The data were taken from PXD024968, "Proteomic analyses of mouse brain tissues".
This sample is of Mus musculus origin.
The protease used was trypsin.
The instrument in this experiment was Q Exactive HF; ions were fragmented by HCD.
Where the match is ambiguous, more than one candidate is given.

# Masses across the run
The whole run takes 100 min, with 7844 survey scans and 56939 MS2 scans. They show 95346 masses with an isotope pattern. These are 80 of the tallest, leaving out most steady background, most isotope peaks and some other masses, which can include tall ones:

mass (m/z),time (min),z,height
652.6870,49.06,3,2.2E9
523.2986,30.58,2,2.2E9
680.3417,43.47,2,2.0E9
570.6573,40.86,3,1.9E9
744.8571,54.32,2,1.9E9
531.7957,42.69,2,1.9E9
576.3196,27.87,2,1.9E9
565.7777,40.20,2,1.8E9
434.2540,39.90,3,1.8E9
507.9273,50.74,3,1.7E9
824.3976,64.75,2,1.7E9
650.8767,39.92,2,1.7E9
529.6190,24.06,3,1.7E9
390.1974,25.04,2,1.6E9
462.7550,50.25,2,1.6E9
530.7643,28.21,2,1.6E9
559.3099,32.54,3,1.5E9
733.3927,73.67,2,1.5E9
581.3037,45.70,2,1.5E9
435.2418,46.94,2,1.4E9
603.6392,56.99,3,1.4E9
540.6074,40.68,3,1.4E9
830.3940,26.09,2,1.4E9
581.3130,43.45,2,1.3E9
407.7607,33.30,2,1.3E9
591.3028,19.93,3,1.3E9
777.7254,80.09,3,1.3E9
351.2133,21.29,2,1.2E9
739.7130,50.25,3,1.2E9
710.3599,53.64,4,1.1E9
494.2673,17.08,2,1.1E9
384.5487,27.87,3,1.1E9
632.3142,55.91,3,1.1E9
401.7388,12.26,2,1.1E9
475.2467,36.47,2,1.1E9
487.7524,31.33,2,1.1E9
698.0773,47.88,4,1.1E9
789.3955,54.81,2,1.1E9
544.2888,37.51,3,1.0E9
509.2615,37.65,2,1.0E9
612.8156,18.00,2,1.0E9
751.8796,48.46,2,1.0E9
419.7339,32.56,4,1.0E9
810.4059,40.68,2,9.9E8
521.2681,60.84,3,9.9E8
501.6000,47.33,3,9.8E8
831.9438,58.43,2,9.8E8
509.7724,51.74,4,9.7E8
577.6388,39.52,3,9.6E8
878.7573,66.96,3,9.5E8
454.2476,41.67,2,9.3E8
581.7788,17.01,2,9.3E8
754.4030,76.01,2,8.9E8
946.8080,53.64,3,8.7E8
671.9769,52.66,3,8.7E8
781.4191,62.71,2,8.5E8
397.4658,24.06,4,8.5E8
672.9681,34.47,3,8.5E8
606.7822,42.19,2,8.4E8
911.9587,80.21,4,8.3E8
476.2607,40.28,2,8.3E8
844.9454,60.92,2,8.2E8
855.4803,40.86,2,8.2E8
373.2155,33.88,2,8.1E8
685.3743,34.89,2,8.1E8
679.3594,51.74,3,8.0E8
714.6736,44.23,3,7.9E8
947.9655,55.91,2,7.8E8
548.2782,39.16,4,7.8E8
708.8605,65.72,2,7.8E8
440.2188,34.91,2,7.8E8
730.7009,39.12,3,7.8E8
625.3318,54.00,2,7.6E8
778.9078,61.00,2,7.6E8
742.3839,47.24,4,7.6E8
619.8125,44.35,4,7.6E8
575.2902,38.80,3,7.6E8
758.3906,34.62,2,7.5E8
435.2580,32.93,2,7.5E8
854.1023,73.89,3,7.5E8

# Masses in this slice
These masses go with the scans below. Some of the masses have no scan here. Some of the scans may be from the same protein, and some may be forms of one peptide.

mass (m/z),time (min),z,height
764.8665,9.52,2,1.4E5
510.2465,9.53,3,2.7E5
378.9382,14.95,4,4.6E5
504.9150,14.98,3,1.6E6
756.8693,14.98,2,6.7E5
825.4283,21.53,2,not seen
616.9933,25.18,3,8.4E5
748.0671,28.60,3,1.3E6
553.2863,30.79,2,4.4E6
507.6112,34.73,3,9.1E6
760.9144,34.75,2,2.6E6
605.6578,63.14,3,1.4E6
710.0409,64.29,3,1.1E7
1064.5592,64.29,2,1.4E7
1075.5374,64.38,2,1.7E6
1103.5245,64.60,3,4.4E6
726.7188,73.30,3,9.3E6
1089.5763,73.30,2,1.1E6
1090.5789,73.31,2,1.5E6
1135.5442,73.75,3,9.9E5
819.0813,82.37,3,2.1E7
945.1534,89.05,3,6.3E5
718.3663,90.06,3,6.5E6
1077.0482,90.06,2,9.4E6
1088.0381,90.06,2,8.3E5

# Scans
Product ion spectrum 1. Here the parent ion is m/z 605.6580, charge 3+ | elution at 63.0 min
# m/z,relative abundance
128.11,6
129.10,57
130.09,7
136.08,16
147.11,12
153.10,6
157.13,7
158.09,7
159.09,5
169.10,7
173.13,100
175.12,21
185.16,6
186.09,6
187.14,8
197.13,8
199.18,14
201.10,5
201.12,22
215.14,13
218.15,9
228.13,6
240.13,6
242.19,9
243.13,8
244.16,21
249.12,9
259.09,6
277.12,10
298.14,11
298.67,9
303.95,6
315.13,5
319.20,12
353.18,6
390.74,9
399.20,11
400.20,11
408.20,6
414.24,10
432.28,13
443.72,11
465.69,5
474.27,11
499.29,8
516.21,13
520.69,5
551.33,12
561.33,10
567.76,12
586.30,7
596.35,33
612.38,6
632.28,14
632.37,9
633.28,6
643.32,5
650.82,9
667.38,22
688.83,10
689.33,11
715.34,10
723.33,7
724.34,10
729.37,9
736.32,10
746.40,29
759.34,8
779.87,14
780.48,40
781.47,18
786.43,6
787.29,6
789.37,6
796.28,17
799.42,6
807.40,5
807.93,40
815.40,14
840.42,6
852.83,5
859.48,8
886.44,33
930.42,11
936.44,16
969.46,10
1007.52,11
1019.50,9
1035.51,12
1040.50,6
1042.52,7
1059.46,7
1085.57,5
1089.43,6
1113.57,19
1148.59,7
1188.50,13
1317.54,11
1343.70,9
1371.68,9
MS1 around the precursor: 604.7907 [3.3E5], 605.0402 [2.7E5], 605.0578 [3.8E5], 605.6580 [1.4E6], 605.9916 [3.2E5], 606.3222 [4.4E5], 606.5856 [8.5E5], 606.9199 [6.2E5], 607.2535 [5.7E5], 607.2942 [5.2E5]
Peptide: SISGEINVNVIAPPSAPK with a sodium ion in place of a proton (+21.982 Da) (unlocalised) 90%
Source protein: Titin (Ttn, A2ASS6)
Fragment assignments: {"147.11": "y1", "244.16": "y2", "499.29": "y5", "596.35": "y6", "298.67": "y6^2+", "667.38": "y7", "390.74": "y8^2+", "807.93": "y16^2+", "201.12": "b2", "723.33": "b7", "936.44": "b9", "1035.51": "b10", "1148.59": "b11", "129.10": "y1-18", "130.09": "y1-17", "799.42": "y16-17^2+", "173.13": "a2", "1007.52": "a10", "353.18": "APPS internal"}

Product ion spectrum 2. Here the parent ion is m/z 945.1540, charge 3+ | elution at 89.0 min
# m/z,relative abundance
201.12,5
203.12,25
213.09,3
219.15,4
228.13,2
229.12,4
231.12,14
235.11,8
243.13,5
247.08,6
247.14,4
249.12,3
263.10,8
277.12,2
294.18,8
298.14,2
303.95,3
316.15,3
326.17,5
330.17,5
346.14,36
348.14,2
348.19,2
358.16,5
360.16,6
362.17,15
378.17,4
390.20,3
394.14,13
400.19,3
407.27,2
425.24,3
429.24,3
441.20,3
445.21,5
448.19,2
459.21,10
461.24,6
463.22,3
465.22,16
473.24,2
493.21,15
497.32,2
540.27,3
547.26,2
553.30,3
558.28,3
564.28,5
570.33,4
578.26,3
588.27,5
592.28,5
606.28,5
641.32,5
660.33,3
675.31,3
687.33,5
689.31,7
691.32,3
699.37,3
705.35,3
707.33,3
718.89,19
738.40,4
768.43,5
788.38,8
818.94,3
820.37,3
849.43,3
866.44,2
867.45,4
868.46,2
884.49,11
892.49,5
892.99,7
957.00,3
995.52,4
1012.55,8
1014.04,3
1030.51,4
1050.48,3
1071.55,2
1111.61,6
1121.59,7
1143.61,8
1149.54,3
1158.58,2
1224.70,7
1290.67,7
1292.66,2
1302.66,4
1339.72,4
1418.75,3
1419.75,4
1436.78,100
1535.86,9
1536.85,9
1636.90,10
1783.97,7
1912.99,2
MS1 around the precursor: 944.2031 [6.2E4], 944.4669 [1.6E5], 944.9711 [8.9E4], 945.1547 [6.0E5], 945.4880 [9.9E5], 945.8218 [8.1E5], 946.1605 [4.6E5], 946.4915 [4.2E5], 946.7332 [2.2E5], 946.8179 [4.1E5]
Peptide: VMDFVTDLEFTVPDLVQGKEYLFK 99%
Source protein: Titin (Ttn, A2ASS6)
Fragment assignments: {"294.18": "y2", "407.27": "y3", "570.33": "y4", "699.37": "y5", "884.49": "y7", "1012.55": "y8", "1111.61": "y9", "1224.70": "y10", "1339.72": "y11", "1436.78": "y12", "718.89": "y12^2+", "1535.86": "y13", "768.43": "y13^2+", "1636.90": "y14", "818.94": "y14^2+", "1783.97": "y15", "892.49": "y15^2+", "1912.99": "y16", "957.00": "y16^2+", "1121.59": "y19^2+", "231.12": "b2", "346.14": "b3", "493.21": "b4", "592.28": "b5", "1050.48": "b9", "553.30": "y4-17", "995.52": "y8-17", "1418.75": "y12-18", "1419.75": "y12-17", "675.31": "b6-18", "203.12": "a2", "465.22": "a4", "564.28": "a5", "201.12": "VT internal", "213.09": "PD internal", "219.15": "FV-28 internal", "228.13": "VQ internal", "229.12": "DL internal", "235.11": "DF-28 internal", "243.13": "LE internal", "247.08": "MD internal", "247.14": "FV internal", "249.12": "FT internal", "263.10": "DF internal", "277.12": "EF internal", "298.14": "VTD-18 internal", "316.15": "VTD internal", "326.17": "PDL internal", "348.19": "FVT internal", "358.16": "DLE internal", "360.16": "EFT-18 internal", "362.17": "DFV internal", "378.17": "EFT internal", "390.20": "LEF internal", "394.14": "MDF internal", "425.24": "VPDL internal", "429.24": "VTDL internal", "463.22": "DFVT internal", "1536.85": "y13 M+1"}

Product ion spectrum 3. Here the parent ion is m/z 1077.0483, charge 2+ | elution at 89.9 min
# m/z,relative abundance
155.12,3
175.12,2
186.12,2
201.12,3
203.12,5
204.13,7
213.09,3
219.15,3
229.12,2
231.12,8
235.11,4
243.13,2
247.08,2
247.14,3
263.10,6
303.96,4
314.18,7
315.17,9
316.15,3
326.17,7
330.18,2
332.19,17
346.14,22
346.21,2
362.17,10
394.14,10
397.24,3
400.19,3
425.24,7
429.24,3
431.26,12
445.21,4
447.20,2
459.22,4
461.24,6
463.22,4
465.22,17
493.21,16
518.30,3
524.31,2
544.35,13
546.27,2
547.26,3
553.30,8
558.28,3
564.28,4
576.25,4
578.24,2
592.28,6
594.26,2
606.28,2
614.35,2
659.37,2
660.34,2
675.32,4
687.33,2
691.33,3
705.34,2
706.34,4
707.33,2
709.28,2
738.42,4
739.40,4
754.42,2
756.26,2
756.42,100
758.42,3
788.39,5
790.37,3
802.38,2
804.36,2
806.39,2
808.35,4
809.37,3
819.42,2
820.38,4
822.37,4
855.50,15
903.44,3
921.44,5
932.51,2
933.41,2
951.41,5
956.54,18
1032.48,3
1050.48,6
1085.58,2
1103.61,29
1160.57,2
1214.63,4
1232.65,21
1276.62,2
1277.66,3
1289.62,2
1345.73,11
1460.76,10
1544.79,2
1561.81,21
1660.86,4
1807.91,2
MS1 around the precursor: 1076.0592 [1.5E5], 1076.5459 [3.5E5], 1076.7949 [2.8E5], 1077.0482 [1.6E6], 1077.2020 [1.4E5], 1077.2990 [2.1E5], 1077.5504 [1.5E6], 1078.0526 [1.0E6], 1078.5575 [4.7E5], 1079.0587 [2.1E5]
Against scan 2, this peptide measures about 680.36 Da lighter. Recurring here: that scan's b2, b3, b4, b5 and b9. Shifted by that mass: that scan's y7 to 204.13 (y2 here), y8 to 332.19 (y3 here), y10 to 544.35 (y5 here), y11 to 659.37 (y6 here), y12 to 756.42 (y7 here).
Peptide: VMDFVTDLEFTVPDLVQGK 99%
Source protein: Titin (Ttn, A2ASS6)
Fragment assignments: {"204.13": "y2", "332.19": "y3", "431.26": "y4", "544.35": "y5", "659.37": "y6", "756.42": "y7", "855.50": "y8", "956.54": "y9", "1103.61": "y10", "1232.65": "y11", "1345.73": "y12", "1460.76": "y13", "1561.81": "y14", "231.12": "b2", "346.14": "b3", "493.21": "b4", "592.28": "b5", "808.35": "b7", "921.44": "b8", "1050.48": "b9", "186.12": "y2-18", "314.18": "y3-18", "315.17": "y3-17", "738.42": "y7-18", "739.40": "y7-17", "1214.63": "y11-18", "1544.79": "y14-17", "675.32": "b6-18", "1032.48": "b9-18", "203.12": "a2", "465.22": "a4", "564.28": "a5", "201.12": "VT internal", "213.09": "PD internal", "219.15": "FV-28 internal", "229.12": "DL internal", "235.11": "DF-28 internal", "243.13": "LE internal", "247.08": "MD internal", "247.14": "FV internal", "263.10": "DF internal", "316.15": "VTD internal", "326.17": "PDL internal", "362.17": "DFV internal", "394.14": "MDF internal", "425.24": "VPDL internal", "463.22": "DFVT internal", "553.30": "PDLVQ internal"}

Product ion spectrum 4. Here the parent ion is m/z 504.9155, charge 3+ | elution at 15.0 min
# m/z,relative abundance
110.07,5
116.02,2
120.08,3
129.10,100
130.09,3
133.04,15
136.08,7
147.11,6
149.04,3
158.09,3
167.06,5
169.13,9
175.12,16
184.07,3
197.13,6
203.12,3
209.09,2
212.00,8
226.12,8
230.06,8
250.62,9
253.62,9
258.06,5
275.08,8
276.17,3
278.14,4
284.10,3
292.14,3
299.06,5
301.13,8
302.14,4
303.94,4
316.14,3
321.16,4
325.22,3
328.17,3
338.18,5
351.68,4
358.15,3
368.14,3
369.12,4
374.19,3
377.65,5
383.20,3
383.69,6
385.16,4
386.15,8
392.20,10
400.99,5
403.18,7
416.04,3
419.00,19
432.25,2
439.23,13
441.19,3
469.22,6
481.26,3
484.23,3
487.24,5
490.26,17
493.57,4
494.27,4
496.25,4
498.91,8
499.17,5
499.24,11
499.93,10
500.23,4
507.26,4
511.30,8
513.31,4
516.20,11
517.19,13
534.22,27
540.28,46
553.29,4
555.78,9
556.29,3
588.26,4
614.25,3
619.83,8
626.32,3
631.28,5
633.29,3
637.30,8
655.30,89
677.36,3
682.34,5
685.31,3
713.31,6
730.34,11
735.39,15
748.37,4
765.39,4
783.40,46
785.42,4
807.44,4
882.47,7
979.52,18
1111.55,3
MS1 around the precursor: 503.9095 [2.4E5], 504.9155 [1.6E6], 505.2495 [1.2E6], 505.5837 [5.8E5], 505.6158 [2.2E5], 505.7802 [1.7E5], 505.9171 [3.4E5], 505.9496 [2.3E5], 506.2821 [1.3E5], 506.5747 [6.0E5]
Peptide: C(+57.02)NKMPVKDTTYR 99%
Source protein: Titin (Ttn, A2ASS6)
Fragment assignments: {"175.12": "y1", "338.18": "y2", "439.23": "y3", "540.28": "y4", "655.30": "y5", "783.40": "y6", "392.20": "y6^2+", "882.47": "y7", "979.52": "y8", "490.26": "y8^2+", "555.78": "y9^2+", "619.83": "y10^2+", "275.08": "b2", "403.18": "b3", "534.22": "b4", "631.28": "b5", "316.14": "b5^2+", "730.34": "b6", "487.24": "b8^2+", "158.09": "y1-17", "321.16": "y2-17", "637.30": "y5-18", "765.39": "y6-18", "383.20": "y6-18^2+", "383.69": "y6-17^2+", "481.26": "y8-18^2+", "258.06": "b2-17", "386.15": "b3-17", "516.20": "b4-18", "517.19": "b4-17", "614.25": "b5-17", "713.31": "b6-17", "133.04": "a1", "498.91": "precursor-18^3+", "499.24": "precursor-17^3+", "169.13": "PV-28 internal", "197.13": "PV internal", "325.22": "PVK internal", "328.17": "MPV internal", "374.19": "NKM internal", "136.08": "Y immonium"}

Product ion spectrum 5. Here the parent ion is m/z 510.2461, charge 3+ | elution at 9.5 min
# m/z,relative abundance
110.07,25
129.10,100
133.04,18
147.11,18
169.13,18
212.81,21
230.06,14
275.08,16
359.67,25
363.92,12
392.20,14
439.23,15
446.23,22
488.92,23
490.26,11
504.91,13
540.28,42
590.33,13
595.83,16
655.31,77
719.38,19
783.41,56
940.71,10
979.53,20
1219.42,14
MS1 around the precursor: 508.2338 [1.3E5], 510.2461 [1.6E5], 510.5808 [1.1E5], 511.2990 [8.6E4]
Compared with scan 4, the neutral mass is about 15.99 Da heavier. Recurring here: scan 4's b2, y3, y4, y5, y6, y6^2+, y8 and y8^2+.
Peptide: C(+57.02)NKM(+15.99)PVKDTTYR 99%
Source protein: Titin (Ttn, A2ASS6)
Fragment assignments: {"439.23": "y3", "540.28": "y4", "655.31": "y5", "783.41": "y6", "392.20": "y6^2+", "979.53": "y8", "490.26": "y8^2+", "275.08": "b2", "133.04": "a1", "488.92": "precursor-64^3+", "446.23": "KDTT internal"}

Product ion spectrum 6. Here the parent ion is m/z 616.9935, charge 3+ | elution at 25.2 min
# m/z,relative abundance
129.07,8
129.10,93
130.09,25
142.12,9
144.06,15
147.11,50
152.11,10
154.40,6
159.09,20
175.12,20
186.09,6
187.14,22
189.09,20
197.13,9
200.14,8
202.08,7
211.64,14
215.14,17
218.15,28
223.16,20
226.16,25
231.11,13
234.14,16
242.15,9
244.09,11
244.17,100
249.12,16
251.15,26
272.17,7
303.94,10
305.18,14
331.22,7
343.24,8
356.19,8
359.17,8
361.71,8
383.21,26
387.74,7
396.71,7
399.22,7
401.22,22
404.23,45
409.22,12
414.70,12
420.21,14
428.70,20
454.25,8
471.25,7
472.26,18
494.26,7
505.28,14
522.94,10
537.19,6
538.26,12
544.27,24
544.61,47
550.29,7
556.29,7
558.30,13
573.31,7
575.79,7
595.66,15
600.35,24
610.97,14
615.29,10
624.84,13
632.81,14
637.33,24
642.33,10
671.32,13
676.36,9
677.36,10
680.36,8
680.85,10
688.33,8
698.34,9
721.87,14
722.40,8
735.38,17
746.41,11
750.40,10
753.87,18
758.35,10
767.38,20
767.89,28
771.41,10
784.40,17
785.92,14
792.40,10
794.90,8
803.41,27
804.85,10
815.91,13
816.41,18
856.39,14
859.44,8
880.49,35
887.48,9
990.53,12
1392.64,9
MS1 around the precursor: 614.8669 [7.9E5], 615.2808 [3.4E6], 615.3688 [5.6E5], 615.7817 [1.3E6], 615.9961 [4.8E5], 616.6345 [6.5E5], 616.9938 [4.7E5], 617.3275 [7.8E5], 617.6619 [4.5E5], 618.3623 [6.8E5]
Peptide: LTM(+15.99)KNDHISAHLEVPK 99%
Source protein: Titin (Ttn, A2ASS6)
Fragment assignments: {"147.11": "y1", "244.17": "y2", "343.24": "y3", "361.71": "y6^2+", "880.49": "y8", "680.36": "y12^2+", "215.14": "b2", "428.70": "b7^2+", "632.81": "b11^2+", "753.87": "b13^2+", "803.41": "b14^2+", "129.10": "y1-18", "130.09": "y1-17", "226.16": "y2-18", "859.44": "y15-18^2+", "197.13": "b2-18", "472.26": "b4-18", "792.40": "b7-64", "794.90": "b14-17^2+", "187.14": "a2", "595.66": "precursor-64^3+", "409.22": "HISA internal", "680.85": "y12^2+ M+1"}

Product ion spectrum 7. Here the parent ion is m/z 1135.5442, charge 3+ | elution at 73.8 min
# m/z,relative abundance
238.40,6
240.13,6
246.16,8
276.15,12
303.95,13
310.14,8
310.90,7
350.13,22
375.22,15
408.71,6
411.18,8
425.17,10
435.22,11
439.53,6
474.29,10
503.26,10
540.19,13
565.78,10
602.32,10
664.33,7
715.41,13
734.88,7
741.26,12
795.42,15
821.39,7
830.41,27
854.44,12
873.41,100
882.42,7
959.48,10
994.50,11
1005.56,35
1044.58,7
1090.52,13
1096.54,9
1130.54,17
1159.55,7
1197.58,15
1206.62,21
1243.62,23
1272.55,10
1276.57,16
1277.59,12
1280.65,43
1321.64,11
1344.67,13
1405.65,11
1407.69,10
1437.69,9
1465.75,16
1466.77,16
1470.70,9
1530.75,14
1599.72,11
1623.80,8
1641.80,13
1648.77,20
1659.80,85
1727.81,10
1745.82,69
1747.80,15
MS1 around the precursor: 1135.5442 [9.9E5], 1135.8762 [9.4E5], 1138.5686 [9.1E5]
Peptide: FSDITKDSVHLTWEPPDDDGGSPLTGYVVEK 90%
Source protein: Titin (Ttn, A2ASS6)
Fragment assignments: {"276.15": "y2", "375.22": "y3", "474.29": "y4", "795.42": "y7", "1005.56": "y9", "1206.62": "y12", "1648.77": "y16", "1745.82": "y17", "873.41": "y17^2+", "350.13": "b3", "1130.54": "b10", "565.78": "b10^2+", "1243.62": "b11", "1344.67": "b12", "1530.75": "b13", "1659.80": "b14", "830.41": "b14^2+", "1727.81": "y17-18", "664.33": "b12-17^2+", "821.39": "b14-18^2+", "310.14": "PPD internal", "425.17": "PPDD internal", "435.22": "LTGY internal", "540.19": "PPDDD internal"}

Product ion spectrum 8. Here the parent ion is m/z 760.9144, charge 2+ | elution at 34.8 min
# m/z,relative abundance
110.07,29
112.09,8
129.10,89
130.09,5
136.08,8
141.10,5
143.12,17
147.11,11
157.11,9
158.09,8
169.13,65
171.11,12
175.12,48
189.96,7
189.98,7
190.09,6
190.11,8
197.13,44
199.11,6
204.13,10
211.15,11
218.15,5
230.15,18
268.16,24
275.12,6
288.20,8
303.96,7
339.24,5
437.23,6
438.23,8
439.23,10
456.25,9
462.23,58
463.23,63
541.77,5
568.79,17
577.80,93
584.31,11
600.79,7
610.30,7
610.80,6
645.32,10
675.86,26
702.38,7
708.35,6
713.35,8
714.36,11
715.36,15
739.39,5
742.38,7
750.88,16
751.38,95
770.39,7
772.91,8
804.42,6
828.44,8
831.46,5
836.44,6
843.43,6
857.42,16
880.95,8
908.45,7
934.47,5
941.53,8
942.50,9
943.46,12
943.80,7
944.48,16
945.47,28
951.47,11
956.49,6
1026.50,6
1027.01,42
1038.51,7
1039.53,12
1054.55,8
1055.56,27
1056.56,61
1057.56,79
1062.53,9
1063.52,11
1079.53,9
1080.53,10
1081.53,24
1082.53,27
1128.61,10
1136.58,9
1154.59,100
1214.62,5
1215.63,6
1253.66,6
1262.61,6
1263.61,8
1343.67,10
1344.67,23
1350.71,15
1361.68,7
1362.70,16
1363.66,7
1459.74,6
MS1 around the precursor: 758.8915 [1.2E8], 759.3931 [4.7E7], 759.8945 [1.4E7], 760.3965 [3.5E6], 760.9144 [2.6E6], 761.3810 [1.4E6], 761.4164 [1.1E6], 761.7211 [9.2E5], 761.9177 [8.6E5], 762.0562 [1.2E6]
Peptide: AVPVPTVSWHKDGK 99%
Source protein: Titin (Ttn, A2ASS6)
Fragment assignments: {"147.11": "y1", "204.13": "y2", "584.31": "y5", "770.39": "y6", "857.42": "y7", "956.49": "y8", "1154.59": "y10", "577.80": "y10^2+", "1253.66": "y11", "1350.71": "y12", "675.86": "y12^2+", "171.11": "b2", "268.16": "b3", "129.10": "y1-18", "130.09": "y1-17", "1039.53": "y9-18", "1136.58": "y10-18", "568.79": "y10-18^2+", "1056.56": "b10-18", "143.12": "a2", "708.35": "PTVSWH internal", "110.07": "H immonium", "1057.56": "b10-18 M+1"}

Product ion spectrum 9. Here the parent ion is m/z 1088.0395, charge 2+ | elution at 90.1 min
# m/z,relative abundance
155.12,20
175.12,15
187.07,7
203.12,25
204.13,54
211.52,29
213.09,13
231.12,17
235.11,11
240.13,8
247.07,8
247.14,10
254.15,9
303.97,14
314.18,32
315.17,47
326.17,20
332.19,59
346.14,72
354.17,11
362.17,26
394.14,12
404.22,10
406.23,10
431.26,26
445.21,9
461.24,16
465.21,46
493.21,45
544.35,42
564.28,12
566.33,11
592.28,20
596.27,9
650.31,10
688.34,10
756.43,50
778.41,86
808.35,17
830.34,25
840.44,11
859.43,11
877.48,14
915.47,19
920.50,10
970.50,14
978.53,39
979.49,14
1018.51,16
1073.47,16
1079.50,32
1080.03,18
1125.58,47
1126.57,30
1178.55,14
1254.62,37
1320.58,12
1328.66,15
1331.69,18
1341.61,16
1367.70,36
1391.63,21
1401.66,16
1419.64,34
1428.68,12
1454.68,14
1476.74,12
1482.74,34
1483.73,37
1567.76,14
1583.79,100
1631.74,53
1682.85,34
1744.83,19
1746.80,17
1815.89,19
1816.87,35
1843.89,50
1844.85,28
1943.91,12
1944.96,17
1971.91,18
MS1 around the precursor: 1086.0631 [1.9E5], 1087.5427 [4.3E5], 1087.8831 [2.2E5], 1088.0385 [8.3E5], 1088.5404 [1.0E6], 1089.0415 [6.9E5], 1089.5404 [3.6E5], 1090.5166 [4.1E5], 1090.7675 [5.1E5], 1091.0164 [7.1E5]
Against scan 3, the neutral mass is about 21.98 Da heavier. Recurring here: that scan's b3, b4, b5, b7, y2, y3, y4 and y5. Moved by the same mass: that scan's y7 to 778.41, y8 to 877.48, y9 to 978.53, y10 to 1125.58, y11 to 1254.62.
Peptide: VMDFVTDLEFTVPDLVQGK, carrying a sodium ion in place of a proton (+21.982 Da) at an undetermined site 90%
Source protein: Titin (Ttn, A2ASS6)
Fragment assignments: {"204.13": "y2", "332.19": "y3", "431.26": "y4", "544.35": "y5", "778.41": "y7", "877.48": "y8", "978.53": "y9", "1125.58": "y10", "1254.62": "y11", "1367.70": "y12", "1482.74": "y13", "1583.79": "y14", "1682.85": "y15", "915.47": "y16^2+", "1944.96": "y17", "231.12": "b2", "346.14": "b3", "493.21": "b4", "592.28": "b5", "808.35": "b7", "1631.74": "b14", "1744.83": "b15", "1843.89": "b16", "1971.91": "b17", "314.18": "y3-18", "315.17": "y3-17", "203.12": "a2", "465.21": "a4", "564.28": "a5", "1815.89": "a16", "247.07": "MD internal", "247.14": "FV internal", "362.17": "DFV internal", "394.14": "MDF internal", "1483.73": "y13 M+1"}

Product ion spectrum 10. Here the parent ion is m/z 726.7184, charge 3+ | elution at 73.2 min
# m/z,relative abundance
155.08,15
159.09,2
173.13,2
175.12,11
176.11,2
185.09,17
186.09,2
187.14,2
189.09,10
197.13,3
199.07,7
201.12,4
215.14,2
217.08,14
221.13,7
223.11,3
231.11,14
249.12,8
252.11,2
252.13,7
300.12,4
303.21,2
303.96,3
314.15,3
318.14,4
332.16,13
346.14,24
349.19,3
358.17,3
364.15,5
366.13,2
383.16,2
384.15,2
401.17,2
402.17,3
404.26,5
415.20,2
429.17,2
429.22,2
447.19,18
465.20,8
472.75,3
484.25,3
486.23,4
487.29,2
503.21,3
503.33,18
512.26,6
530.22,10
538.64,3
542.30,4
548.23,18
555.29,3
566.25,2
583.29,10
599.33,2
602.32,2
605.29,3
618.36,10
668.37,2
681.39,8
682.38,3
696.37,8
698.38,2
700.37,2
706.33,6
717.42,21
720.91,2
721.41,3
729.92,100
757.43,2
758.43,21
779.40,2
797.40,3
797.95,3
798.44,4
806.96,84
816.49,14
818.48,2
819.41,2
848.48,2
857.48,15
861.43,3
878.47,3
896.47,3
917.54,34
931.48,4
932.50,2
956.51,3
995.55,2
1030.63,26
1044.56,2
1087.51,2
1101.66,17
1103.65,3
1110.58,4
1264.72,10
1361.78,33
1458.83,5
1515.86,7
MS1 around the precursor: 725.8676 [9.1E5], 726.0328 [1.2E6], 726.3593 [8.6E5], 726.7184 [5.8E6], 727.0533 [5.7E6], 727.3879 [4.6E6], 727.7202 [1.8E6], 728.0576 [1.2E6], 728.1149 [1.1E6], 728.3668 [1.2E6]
Peptide: DTFTTPGPPYALTVVDVTKR 99%
Source protein: Titin (Ttn, A2ASS6)
Fragment assignments: {"175.12": "y1", "303.21": "y2", "404.26": "y3", "503.33": "y4", "618.36": "y5", "717.42": "y6", "816.49": "y7", "917.54": "y8", "1030.63": "y9", "1101.66": "y10", "1264.72": "y11", "1361.78": "y12", "681.39": "y12^2+", "1458.83": "y13", "729.92": "y13^2+", "1515.86": "y14", "758.43": "y14^2+", "806.96": "y15^2+", "857.48": "y16^2+", "217.08": "b2", "364.15": "b3", "465.20": "b4", "566.25": "b5", "720.91": "y13-18^2+", "721.41": "y13-17^2+", "797.95": "y15-18^2+", "798.44": "y15-17^2+", "848.48": "y16-18^2+", "199.07": "b2-18", "346.14": "b3-18", "447.19": "b4-18", "548.23": "b5-18", "189.09": "a2", "155.08": "PG internal", "173.13": "TV-28 internal", "187.14": "LT-28 internal", "197.13": "LT-18 internal", "201.12": "TV internal", "215.14": "LT internal", "221.13": "TF-28 internal", "231.11": "TF-18 internal", "249.12": "TF internal", "252.13": "PGP internal", "332.16": "PYA internal", "349.19": "PGPP internal", "358.17": "PPY internal", "415.20": "GPPY internal", "542.30": "PPYAL internal", "583.29": "PGPPYA internal"}

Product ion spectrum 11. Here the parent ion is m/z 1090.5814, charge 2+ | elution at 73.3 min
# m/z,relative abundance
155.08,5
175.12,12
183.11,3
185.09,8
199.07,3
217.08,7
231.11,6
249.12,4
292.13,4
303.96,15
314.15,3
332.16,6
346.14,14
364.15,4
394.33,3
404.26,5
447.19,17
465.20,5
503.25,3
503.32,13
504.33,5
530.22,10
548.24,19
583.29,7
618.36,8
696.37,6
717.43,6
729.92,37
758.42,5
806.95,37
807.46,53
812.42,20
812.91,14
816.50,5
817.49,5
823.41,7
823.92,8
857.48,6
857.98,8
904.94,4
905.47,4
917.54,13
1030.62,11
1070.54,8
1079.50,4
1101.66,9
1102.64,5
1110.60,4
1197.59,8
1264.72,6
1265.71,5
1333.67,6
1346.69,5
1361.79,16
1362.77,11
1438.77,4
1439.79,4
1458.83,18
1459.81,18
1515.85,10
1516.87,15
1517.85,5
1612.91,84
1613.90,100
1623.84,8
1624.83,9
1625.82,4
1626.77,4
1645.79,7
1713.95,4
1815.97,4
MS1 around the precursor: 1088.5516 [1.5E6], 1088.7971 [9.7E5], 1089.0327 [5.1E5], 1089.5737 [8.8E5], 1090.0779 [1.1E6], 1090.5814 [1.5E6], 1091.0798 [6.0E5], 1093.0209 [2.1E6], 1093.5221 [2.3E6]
Peptide: DTFTTPGPPYALTVVDVTKR via the M+2 peak 99%
Source protein: Titin (Ttn, A2ASS6)
Fragment assignments: {"175.12": "y1", "404.26": "y3", "503.32": "y4", "618.36": "y5", "717.43": "y6", "816.50": "y7", "917.54": "y8", "1030.62": "y9", "1101.66": "y10", "1264.72": "y11", "1361.79": "y12", "1458.83": "y13", "729.92": "y13^2+", "1515.85": "y14", "758.42": "y14^2+", "1612.91": "y15", "806.95": "y15^2+", "1713.95": "y16", "857.48": "y16^2+", "217.08": "b2", "364.15": "b3", "465.20": "b4", "199.07": "b2-18", "346.14": "b3-18", "447.19": "b4-18", "548.24": "b5-18", "155.08": "PG internal", "231.11": "TF-18 internal", "249.12": "TF internal", "332.16": "PYA internal", "583.29": "PGPPYA internal", "807.46": "y15^2+ M+1", "857.98": "y16^2+ M+1", "1613.90": "y15 M+1"}

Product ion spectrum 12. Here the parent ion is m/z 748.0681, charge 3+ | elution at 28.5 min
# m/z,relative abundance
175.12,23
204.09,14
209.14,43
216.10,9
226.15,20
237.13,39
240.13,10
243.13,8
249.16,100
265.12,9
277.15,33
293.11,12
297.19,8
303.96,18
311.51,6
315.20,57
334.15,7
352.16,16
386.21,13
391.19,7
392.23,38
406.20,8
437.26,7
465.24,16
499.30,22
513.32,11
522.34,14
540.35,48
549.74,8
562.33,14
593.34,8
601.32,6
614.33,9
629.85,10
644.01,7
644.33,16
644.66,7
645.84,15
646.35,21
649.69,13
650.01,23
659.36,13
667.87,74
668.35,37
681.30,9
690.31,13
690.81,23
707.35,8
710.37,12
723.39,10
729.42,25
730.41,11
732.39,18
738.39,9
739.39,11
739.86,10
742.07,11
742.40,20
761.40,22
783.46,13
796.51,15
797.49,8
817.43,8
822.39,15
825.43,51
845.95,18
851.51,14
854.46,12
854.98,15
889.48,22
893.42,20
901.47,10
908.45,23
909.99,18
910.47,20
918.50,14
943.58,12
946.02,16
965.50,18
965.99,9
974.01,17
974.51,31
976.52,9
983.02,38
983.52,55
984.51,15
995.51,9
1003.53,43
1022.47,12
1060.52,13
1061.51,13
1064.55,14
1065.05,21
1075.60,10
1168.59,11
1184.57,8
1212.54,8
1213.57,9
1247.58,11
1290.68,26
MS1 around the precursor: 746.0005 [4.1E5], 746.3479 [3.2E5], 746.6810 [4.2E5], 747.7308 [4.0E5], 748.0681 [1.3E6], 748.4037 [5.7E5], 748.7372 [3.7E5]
Peptide: HVDLKWEPPKNDGGRPIQR 99%
Source protein: Titin (Ttn, A2ASS6)
Fragment assignments: {"175.12": "y1", "513.32": "y4", "783.46": "y7", "392.23": "y7^2+", "667.87": "y12^2+", "732.39": "y13^2+", "825.43": "y14^2+", "889.48": "y15^2+", "946.02": "y16^2+", "1003.53": "y17^2+", "237.13": "b2", "352.16": "b3", "465.24": "b4", "593.34": "b5", "908.45": "b7", "995.51": "y9-17", "659.36": "y12-17^2+", "723.39": "y13-18^2+", "334.15": "b3-18", "209.14": "a2", "742.07": "precursor-18^3+", "742.40": "precursor-17^3+"}

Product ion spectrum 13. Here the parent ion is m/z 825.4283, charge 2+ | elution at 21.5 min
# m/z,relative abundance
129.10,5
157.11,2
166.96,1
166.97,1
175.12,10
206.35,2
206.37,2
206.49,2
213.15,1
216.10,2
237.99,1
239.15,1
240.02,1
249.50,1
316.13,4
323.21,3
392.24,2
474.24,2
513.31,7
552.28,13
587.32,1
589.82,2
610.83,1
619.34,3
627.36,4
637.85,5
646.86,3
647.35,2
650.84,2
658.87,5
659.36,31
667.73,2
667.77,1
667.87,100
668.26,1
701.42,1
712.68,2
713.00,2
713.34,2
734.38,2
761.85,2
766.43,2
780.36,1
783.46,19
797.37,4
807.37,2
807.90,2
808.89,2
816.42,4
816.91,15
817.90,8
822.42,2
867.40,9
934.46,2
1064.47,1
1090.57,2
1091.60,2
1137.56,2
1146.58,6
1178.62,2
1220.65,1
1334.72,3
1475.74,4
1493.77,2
Compared with scan 12, this peptide measures about 592.34 Da lighter. The peaks in common include that scan's y1, y4, y7, y7^2+ and y12^2+.
Peptide: WEPPKNDGGRPIQR 90%
Source protein: Titin (Ttn, A2ASS6)
Fragment assignments: {"175.12": "y1", "513.31": "y4", "783.46": "y7", "392.24": "y7^2+", "619.34": "y11^2+", "1334.72": "y12", "667.87": "y12^2+", "316.13": "b2", "867.40": "b7", "1137.56": "b10", "1475.74": "b13", "157.11": "y1-18", "766.43": "y7-17", "1220.65": "y11-17", "610.83": "y11-17^2+", "658.87": "y12-18^2+", "659.36": "y12-17^2+", "816.42": "precursor-18^2+", "816.91": "precursor-17^2+", "323.21": "PPK internal", "552.28": "PPKND internal"}

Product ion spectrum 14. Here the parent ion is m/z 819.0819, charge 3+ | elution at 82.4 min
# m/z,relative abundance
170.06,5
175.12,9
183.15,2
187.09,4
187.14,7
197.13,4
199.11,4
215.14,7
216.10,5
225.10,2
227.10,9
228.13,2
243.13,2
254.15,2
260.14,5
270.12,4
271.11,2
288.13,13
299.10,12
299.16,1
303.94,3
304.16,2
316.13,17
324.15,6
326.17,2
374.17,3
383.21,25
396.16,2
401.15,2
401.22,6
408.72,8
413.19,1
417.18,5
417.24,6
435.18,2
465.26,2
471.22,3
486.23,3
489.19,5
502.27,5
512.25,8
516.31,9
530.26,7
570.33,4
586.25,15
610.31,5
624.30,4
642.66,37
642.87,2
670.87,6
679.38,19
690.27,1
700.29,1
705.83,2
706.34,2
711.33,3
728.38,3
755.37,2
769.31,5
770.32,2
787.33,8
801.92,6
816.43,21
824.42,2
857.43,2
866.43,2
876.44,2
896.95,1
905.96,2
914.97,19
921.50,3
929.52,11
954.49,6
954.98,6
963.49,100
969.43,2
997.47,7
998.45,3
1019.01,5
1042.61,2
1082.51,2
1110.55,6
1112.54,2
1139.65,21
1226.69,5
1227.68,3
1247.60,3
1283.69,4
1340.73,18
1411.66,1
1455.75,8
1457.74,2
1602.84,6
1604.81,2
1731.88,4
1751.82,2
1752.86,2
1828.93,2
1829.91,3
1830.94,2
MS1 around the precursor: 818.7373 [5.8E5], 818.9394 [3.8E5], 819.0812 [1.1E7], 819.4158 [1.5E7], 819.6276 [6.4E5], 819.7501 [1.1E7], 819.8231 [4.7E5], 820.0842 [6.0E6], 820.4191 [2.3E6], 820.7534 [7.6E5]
Peptide: LTWEPPEFDGGSPILHYVLER 99%
Source protein: Titin (Ttn, A2ASS6)
Fragment assignments: {"175.12": "y1", "304.16": "y2", "417.24": "y3", "516.31": "y4", "679.38": "y5", "816.43": "y6", "408.72": "y6^2+", "929.52": "y7", "465.26": "y7^2+", "1042.61": "y8", "1139.65": "y9", "570.33": "y9^2+", "1226.69": "y10", "1340.73": "y12", "670.87": "y12^2+", "1455.75": "y13", "728.38": "y13^2+", "1602.84": "y14", "801.92": "y14^2+", "1731.88": "y15", "866.43": "y15^2+", "1828.93": "y16", "914.97": "y16^2+", "963.49": "y17^2+", "215.14": "b2", "401.22": "b3", "530.26": "b4", "857.43": "y15-18^2+", "905.96": "y16-18^2+", "954.49": "y17-18^2+", "954.98": "y17-17^2+", "1019.01": "y18-18^2+", "1112.54": "y19-17^2+", "197.13": "b2-18", "383.21": "b3-18", "512.25": "b4-18", "187.14": "a2", "502.27": "a4", "199.11": "EP-28 internal", "227.10": "EP internal", "243.13": "LE internal", "260.14": "TW-28 internal", "270.12": "TW-18 internal", "288.13": "TW internal", "316.13": "WE internal", "324.15": "EPP internal", "374.17": "PEF internal", "417.18": "TWE internal", "471.22": "PPEF internal", "489.19": "PEFD internal", "586.25": "PPEFD internal"}

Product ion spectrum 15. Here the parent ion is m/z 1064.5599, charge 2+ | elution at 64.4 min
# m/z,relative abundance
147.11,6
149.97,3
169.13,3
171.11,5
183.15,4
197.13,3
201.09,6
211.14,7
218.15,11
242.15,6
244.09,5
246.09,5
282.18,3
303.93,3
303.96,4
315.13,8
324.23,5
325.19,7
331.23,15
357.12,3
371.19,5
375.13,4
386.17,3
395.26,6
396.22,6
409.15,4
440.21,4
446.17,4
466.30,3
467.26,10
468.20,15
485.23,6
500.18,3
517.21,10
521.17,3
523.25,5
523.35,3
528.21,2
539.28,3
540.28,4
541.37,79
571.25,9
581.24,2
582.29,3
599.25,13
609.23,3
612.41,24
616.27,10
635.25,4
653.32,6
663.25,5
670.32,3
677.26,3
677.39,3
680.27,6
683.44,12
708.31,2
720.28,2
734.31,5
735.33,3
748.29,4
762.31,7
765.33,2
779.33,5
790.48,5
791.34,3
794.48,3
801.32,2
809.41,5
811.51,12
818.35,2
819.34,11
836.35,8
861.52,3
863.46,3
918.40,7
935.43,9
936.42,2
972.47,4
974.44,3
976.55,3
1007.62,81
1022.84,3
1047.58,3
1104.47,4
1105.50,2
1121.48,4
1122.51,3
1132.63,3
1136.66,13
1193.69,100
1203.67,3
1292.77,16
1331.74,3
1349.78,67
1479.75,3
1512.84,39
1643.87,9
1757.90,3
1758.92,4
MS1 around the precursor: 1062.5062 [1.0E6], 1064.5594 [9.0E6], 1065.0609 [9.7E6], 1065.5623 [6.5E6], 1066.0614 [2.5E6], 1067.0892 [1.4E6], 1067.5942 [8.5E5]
Peptide: VAAENMYGVGEPVQAAPIIAK 99%
Source protein: Titin (Ttn, A2ASS6)
Fragment assignments: {"147.11": "y1", "218.15": "y2", "331.23": "y3", "541.37": "y5", "612.41": "y6", "683.44": "y7", "811.51": "y8", "1007.62": "y10", "1136.66": "y11", "1193.69": "y12", "1349.78": "y14", "1512.84": "y15", "1643.87": "y16", "171.11": "b2", "242.15": "b3", "371.19": "b4", "485.23": "b5", "616.27": "b6", "779.33": "b7", "836.35": "b8", "935.43": "b9", "468.20": "b5-17", "599.25": "b6-17", "762.31": "b7-17", "818.35": "b8-18", "819.34": "b8-17", "918.40": "b9-17", "974.44": "b10-18", "1104.47": "b11-17", "169.13": "PV-28 internal", "183.15": "PI-28 internal", "197.13": "PV internal", "201.09": "AE internal", "211.14": "PI internal", "244.09": "EN internal", "246.09": "NM internal", "282.18": "API internal", "315.13": "AEN internal", "324.23": "PII internal", "325.19": "PVQ internal", "357.12": "ENM-18 internal", "375.13": "ENM internal", "386.17": "AAEN internal", "395.26": "APII internal", "396.22": "PVQA internal", "409.15": "NMY internal", "446.17": "AENM internal", "467.26": "PVQAA internal"}

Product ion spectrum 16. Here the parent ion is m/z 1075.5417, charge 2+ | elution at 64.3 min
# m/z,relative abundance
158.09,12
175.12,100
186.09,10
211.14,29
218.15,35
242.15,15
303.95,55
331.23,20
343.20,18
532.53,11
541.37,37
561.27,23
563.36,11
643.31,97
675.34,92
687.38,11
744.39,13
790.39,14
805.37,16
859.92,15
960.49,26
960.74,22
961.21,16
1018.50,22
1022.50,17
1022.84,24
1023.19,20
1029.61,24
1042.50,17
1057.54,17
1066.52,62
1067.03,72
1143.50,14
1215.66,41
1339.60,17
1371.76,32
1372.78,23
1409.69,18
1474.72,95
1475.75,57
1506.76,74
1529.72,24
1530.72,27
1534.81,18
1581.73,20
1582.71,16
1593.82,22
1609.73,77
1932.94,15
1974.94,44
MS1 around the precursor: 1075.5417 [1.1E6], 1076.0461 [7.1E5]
Peptide: VAAENMYGVGEPVQAAPIIAK + a sodium ion in place of a proton (+21.982 Da) (site open) 40%; or RGTGGVDTAAVGAVFDISNADR via the M+1 peak 20%
Different peptides fit this precursor.
Source protein: Titin (Ttn, A2ASS6), if the peptide is right
Fragment assignments, taking the likeliest candidate: {"218.15": "y2", "331.23": "y3", "541.37": "y5", "1215.66": "y12", "1371.76": "y14", "1534.81": "y15", "242.15": "b3", "1143.50": "b11", "1339.60": "b13", "1609.73": "b16", "1932.94": "b19", "1581.73": "a16", "1067.03": "precursor-17^2+"}

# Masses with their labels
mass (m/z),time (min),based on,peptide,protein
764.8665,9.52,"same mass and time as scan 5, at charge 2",C(+57.02)NKM(+15.99)PVKDTTYR,Ttn
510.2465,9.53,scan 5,C(+57.02)NKM(+15.99)PVKDTTYR,Ttn
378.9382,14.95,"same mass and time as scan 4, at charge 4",C(+57.02)NKMPVKDTTYR,Ttn
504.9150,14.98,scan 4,C(+57.02)NKMPVKDTTYR,Ttn
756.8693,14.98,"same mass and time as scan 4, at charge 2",C(+57.02)NKMPVKDTTYR,Ttn
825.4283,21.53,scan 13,WEPPKNDGGRPIQR,Ttn
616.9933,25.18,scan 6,LTM(+15.99)KNDHISAHLEVPK,Ttn
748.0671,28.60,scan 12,HVDLKWEPPKNDGGRPIQR,Ttn
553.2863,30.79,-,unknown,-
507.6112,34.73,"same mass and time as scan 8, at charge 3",AVPVPTVSWHKDGK,Ttn
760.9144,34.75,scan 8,AVPVPTVSWHKDGK,Ttn
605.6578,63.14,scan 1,"SISGEINVNVIAPPSAPK, carrying a sodium ion in place of a proton (+21.982 Da) at an undetermined site",Ttn
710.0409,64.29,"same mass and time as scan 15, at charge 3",VAAENMYGVGEPVQAAPIIAK,Ttn
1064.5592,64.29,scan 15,VAAENMYGVGEPVQAAPIIAK,Ttn
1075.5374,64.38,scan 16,"VAAENMYGVGEPVQAAPIIAK and a sodium ion in place of a proton (+21.982 Da), position not fixed by the fragments (only a guess)","Ttn, if the peptide is right"
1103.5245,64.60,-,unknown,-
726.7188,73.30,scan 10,DTFTTPGPPYALTVVDVTKR,Ttn
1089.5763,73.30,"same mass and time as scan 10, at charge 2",DTFTTPGPPYALTVVDVTKR,Ttn
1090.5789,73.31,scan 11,DTFTTPGPPYALTVVDVTKR via the M+2 peak,Ttn
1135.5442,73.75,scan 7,FSDITKDSVHLTWEPPDDDGGSPLTGYVVEK,Ttn
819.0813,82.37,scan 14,LTWEPPEFDGGSPILHYVLER,Ttn
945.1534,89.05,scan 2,VMDFVTDLEFTVPDLVQGKEYLFK,Ttn
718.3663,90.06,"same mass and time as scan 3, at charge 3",VMDFVTDLEFTVPDLVQGK,Ttn
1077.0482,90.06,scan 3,VMDFVTDLEFTVPDLVQGK,Ttn
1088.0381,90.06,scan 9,VMDFVTDLEFTVPDLVQGK with a sodium ion in place of a proton (+21.982 Da) (unlocalised),Ttn

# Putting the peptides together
- Scans 1, 2, 3, 4, 5, 6, 7, 8, 9, 10, 11, 12, 13, 14 and 15: 12 peptides of Titin (Ttn, A2ASS6). These scans cover residues 15264-15281, 15285-15315, 15326-15349, 15646-15666, 15721-15732, 15968-16006, 16201-16214, 16222-16237 and 16287-16307 of its 35213 residues. Scan 16 may belong here too.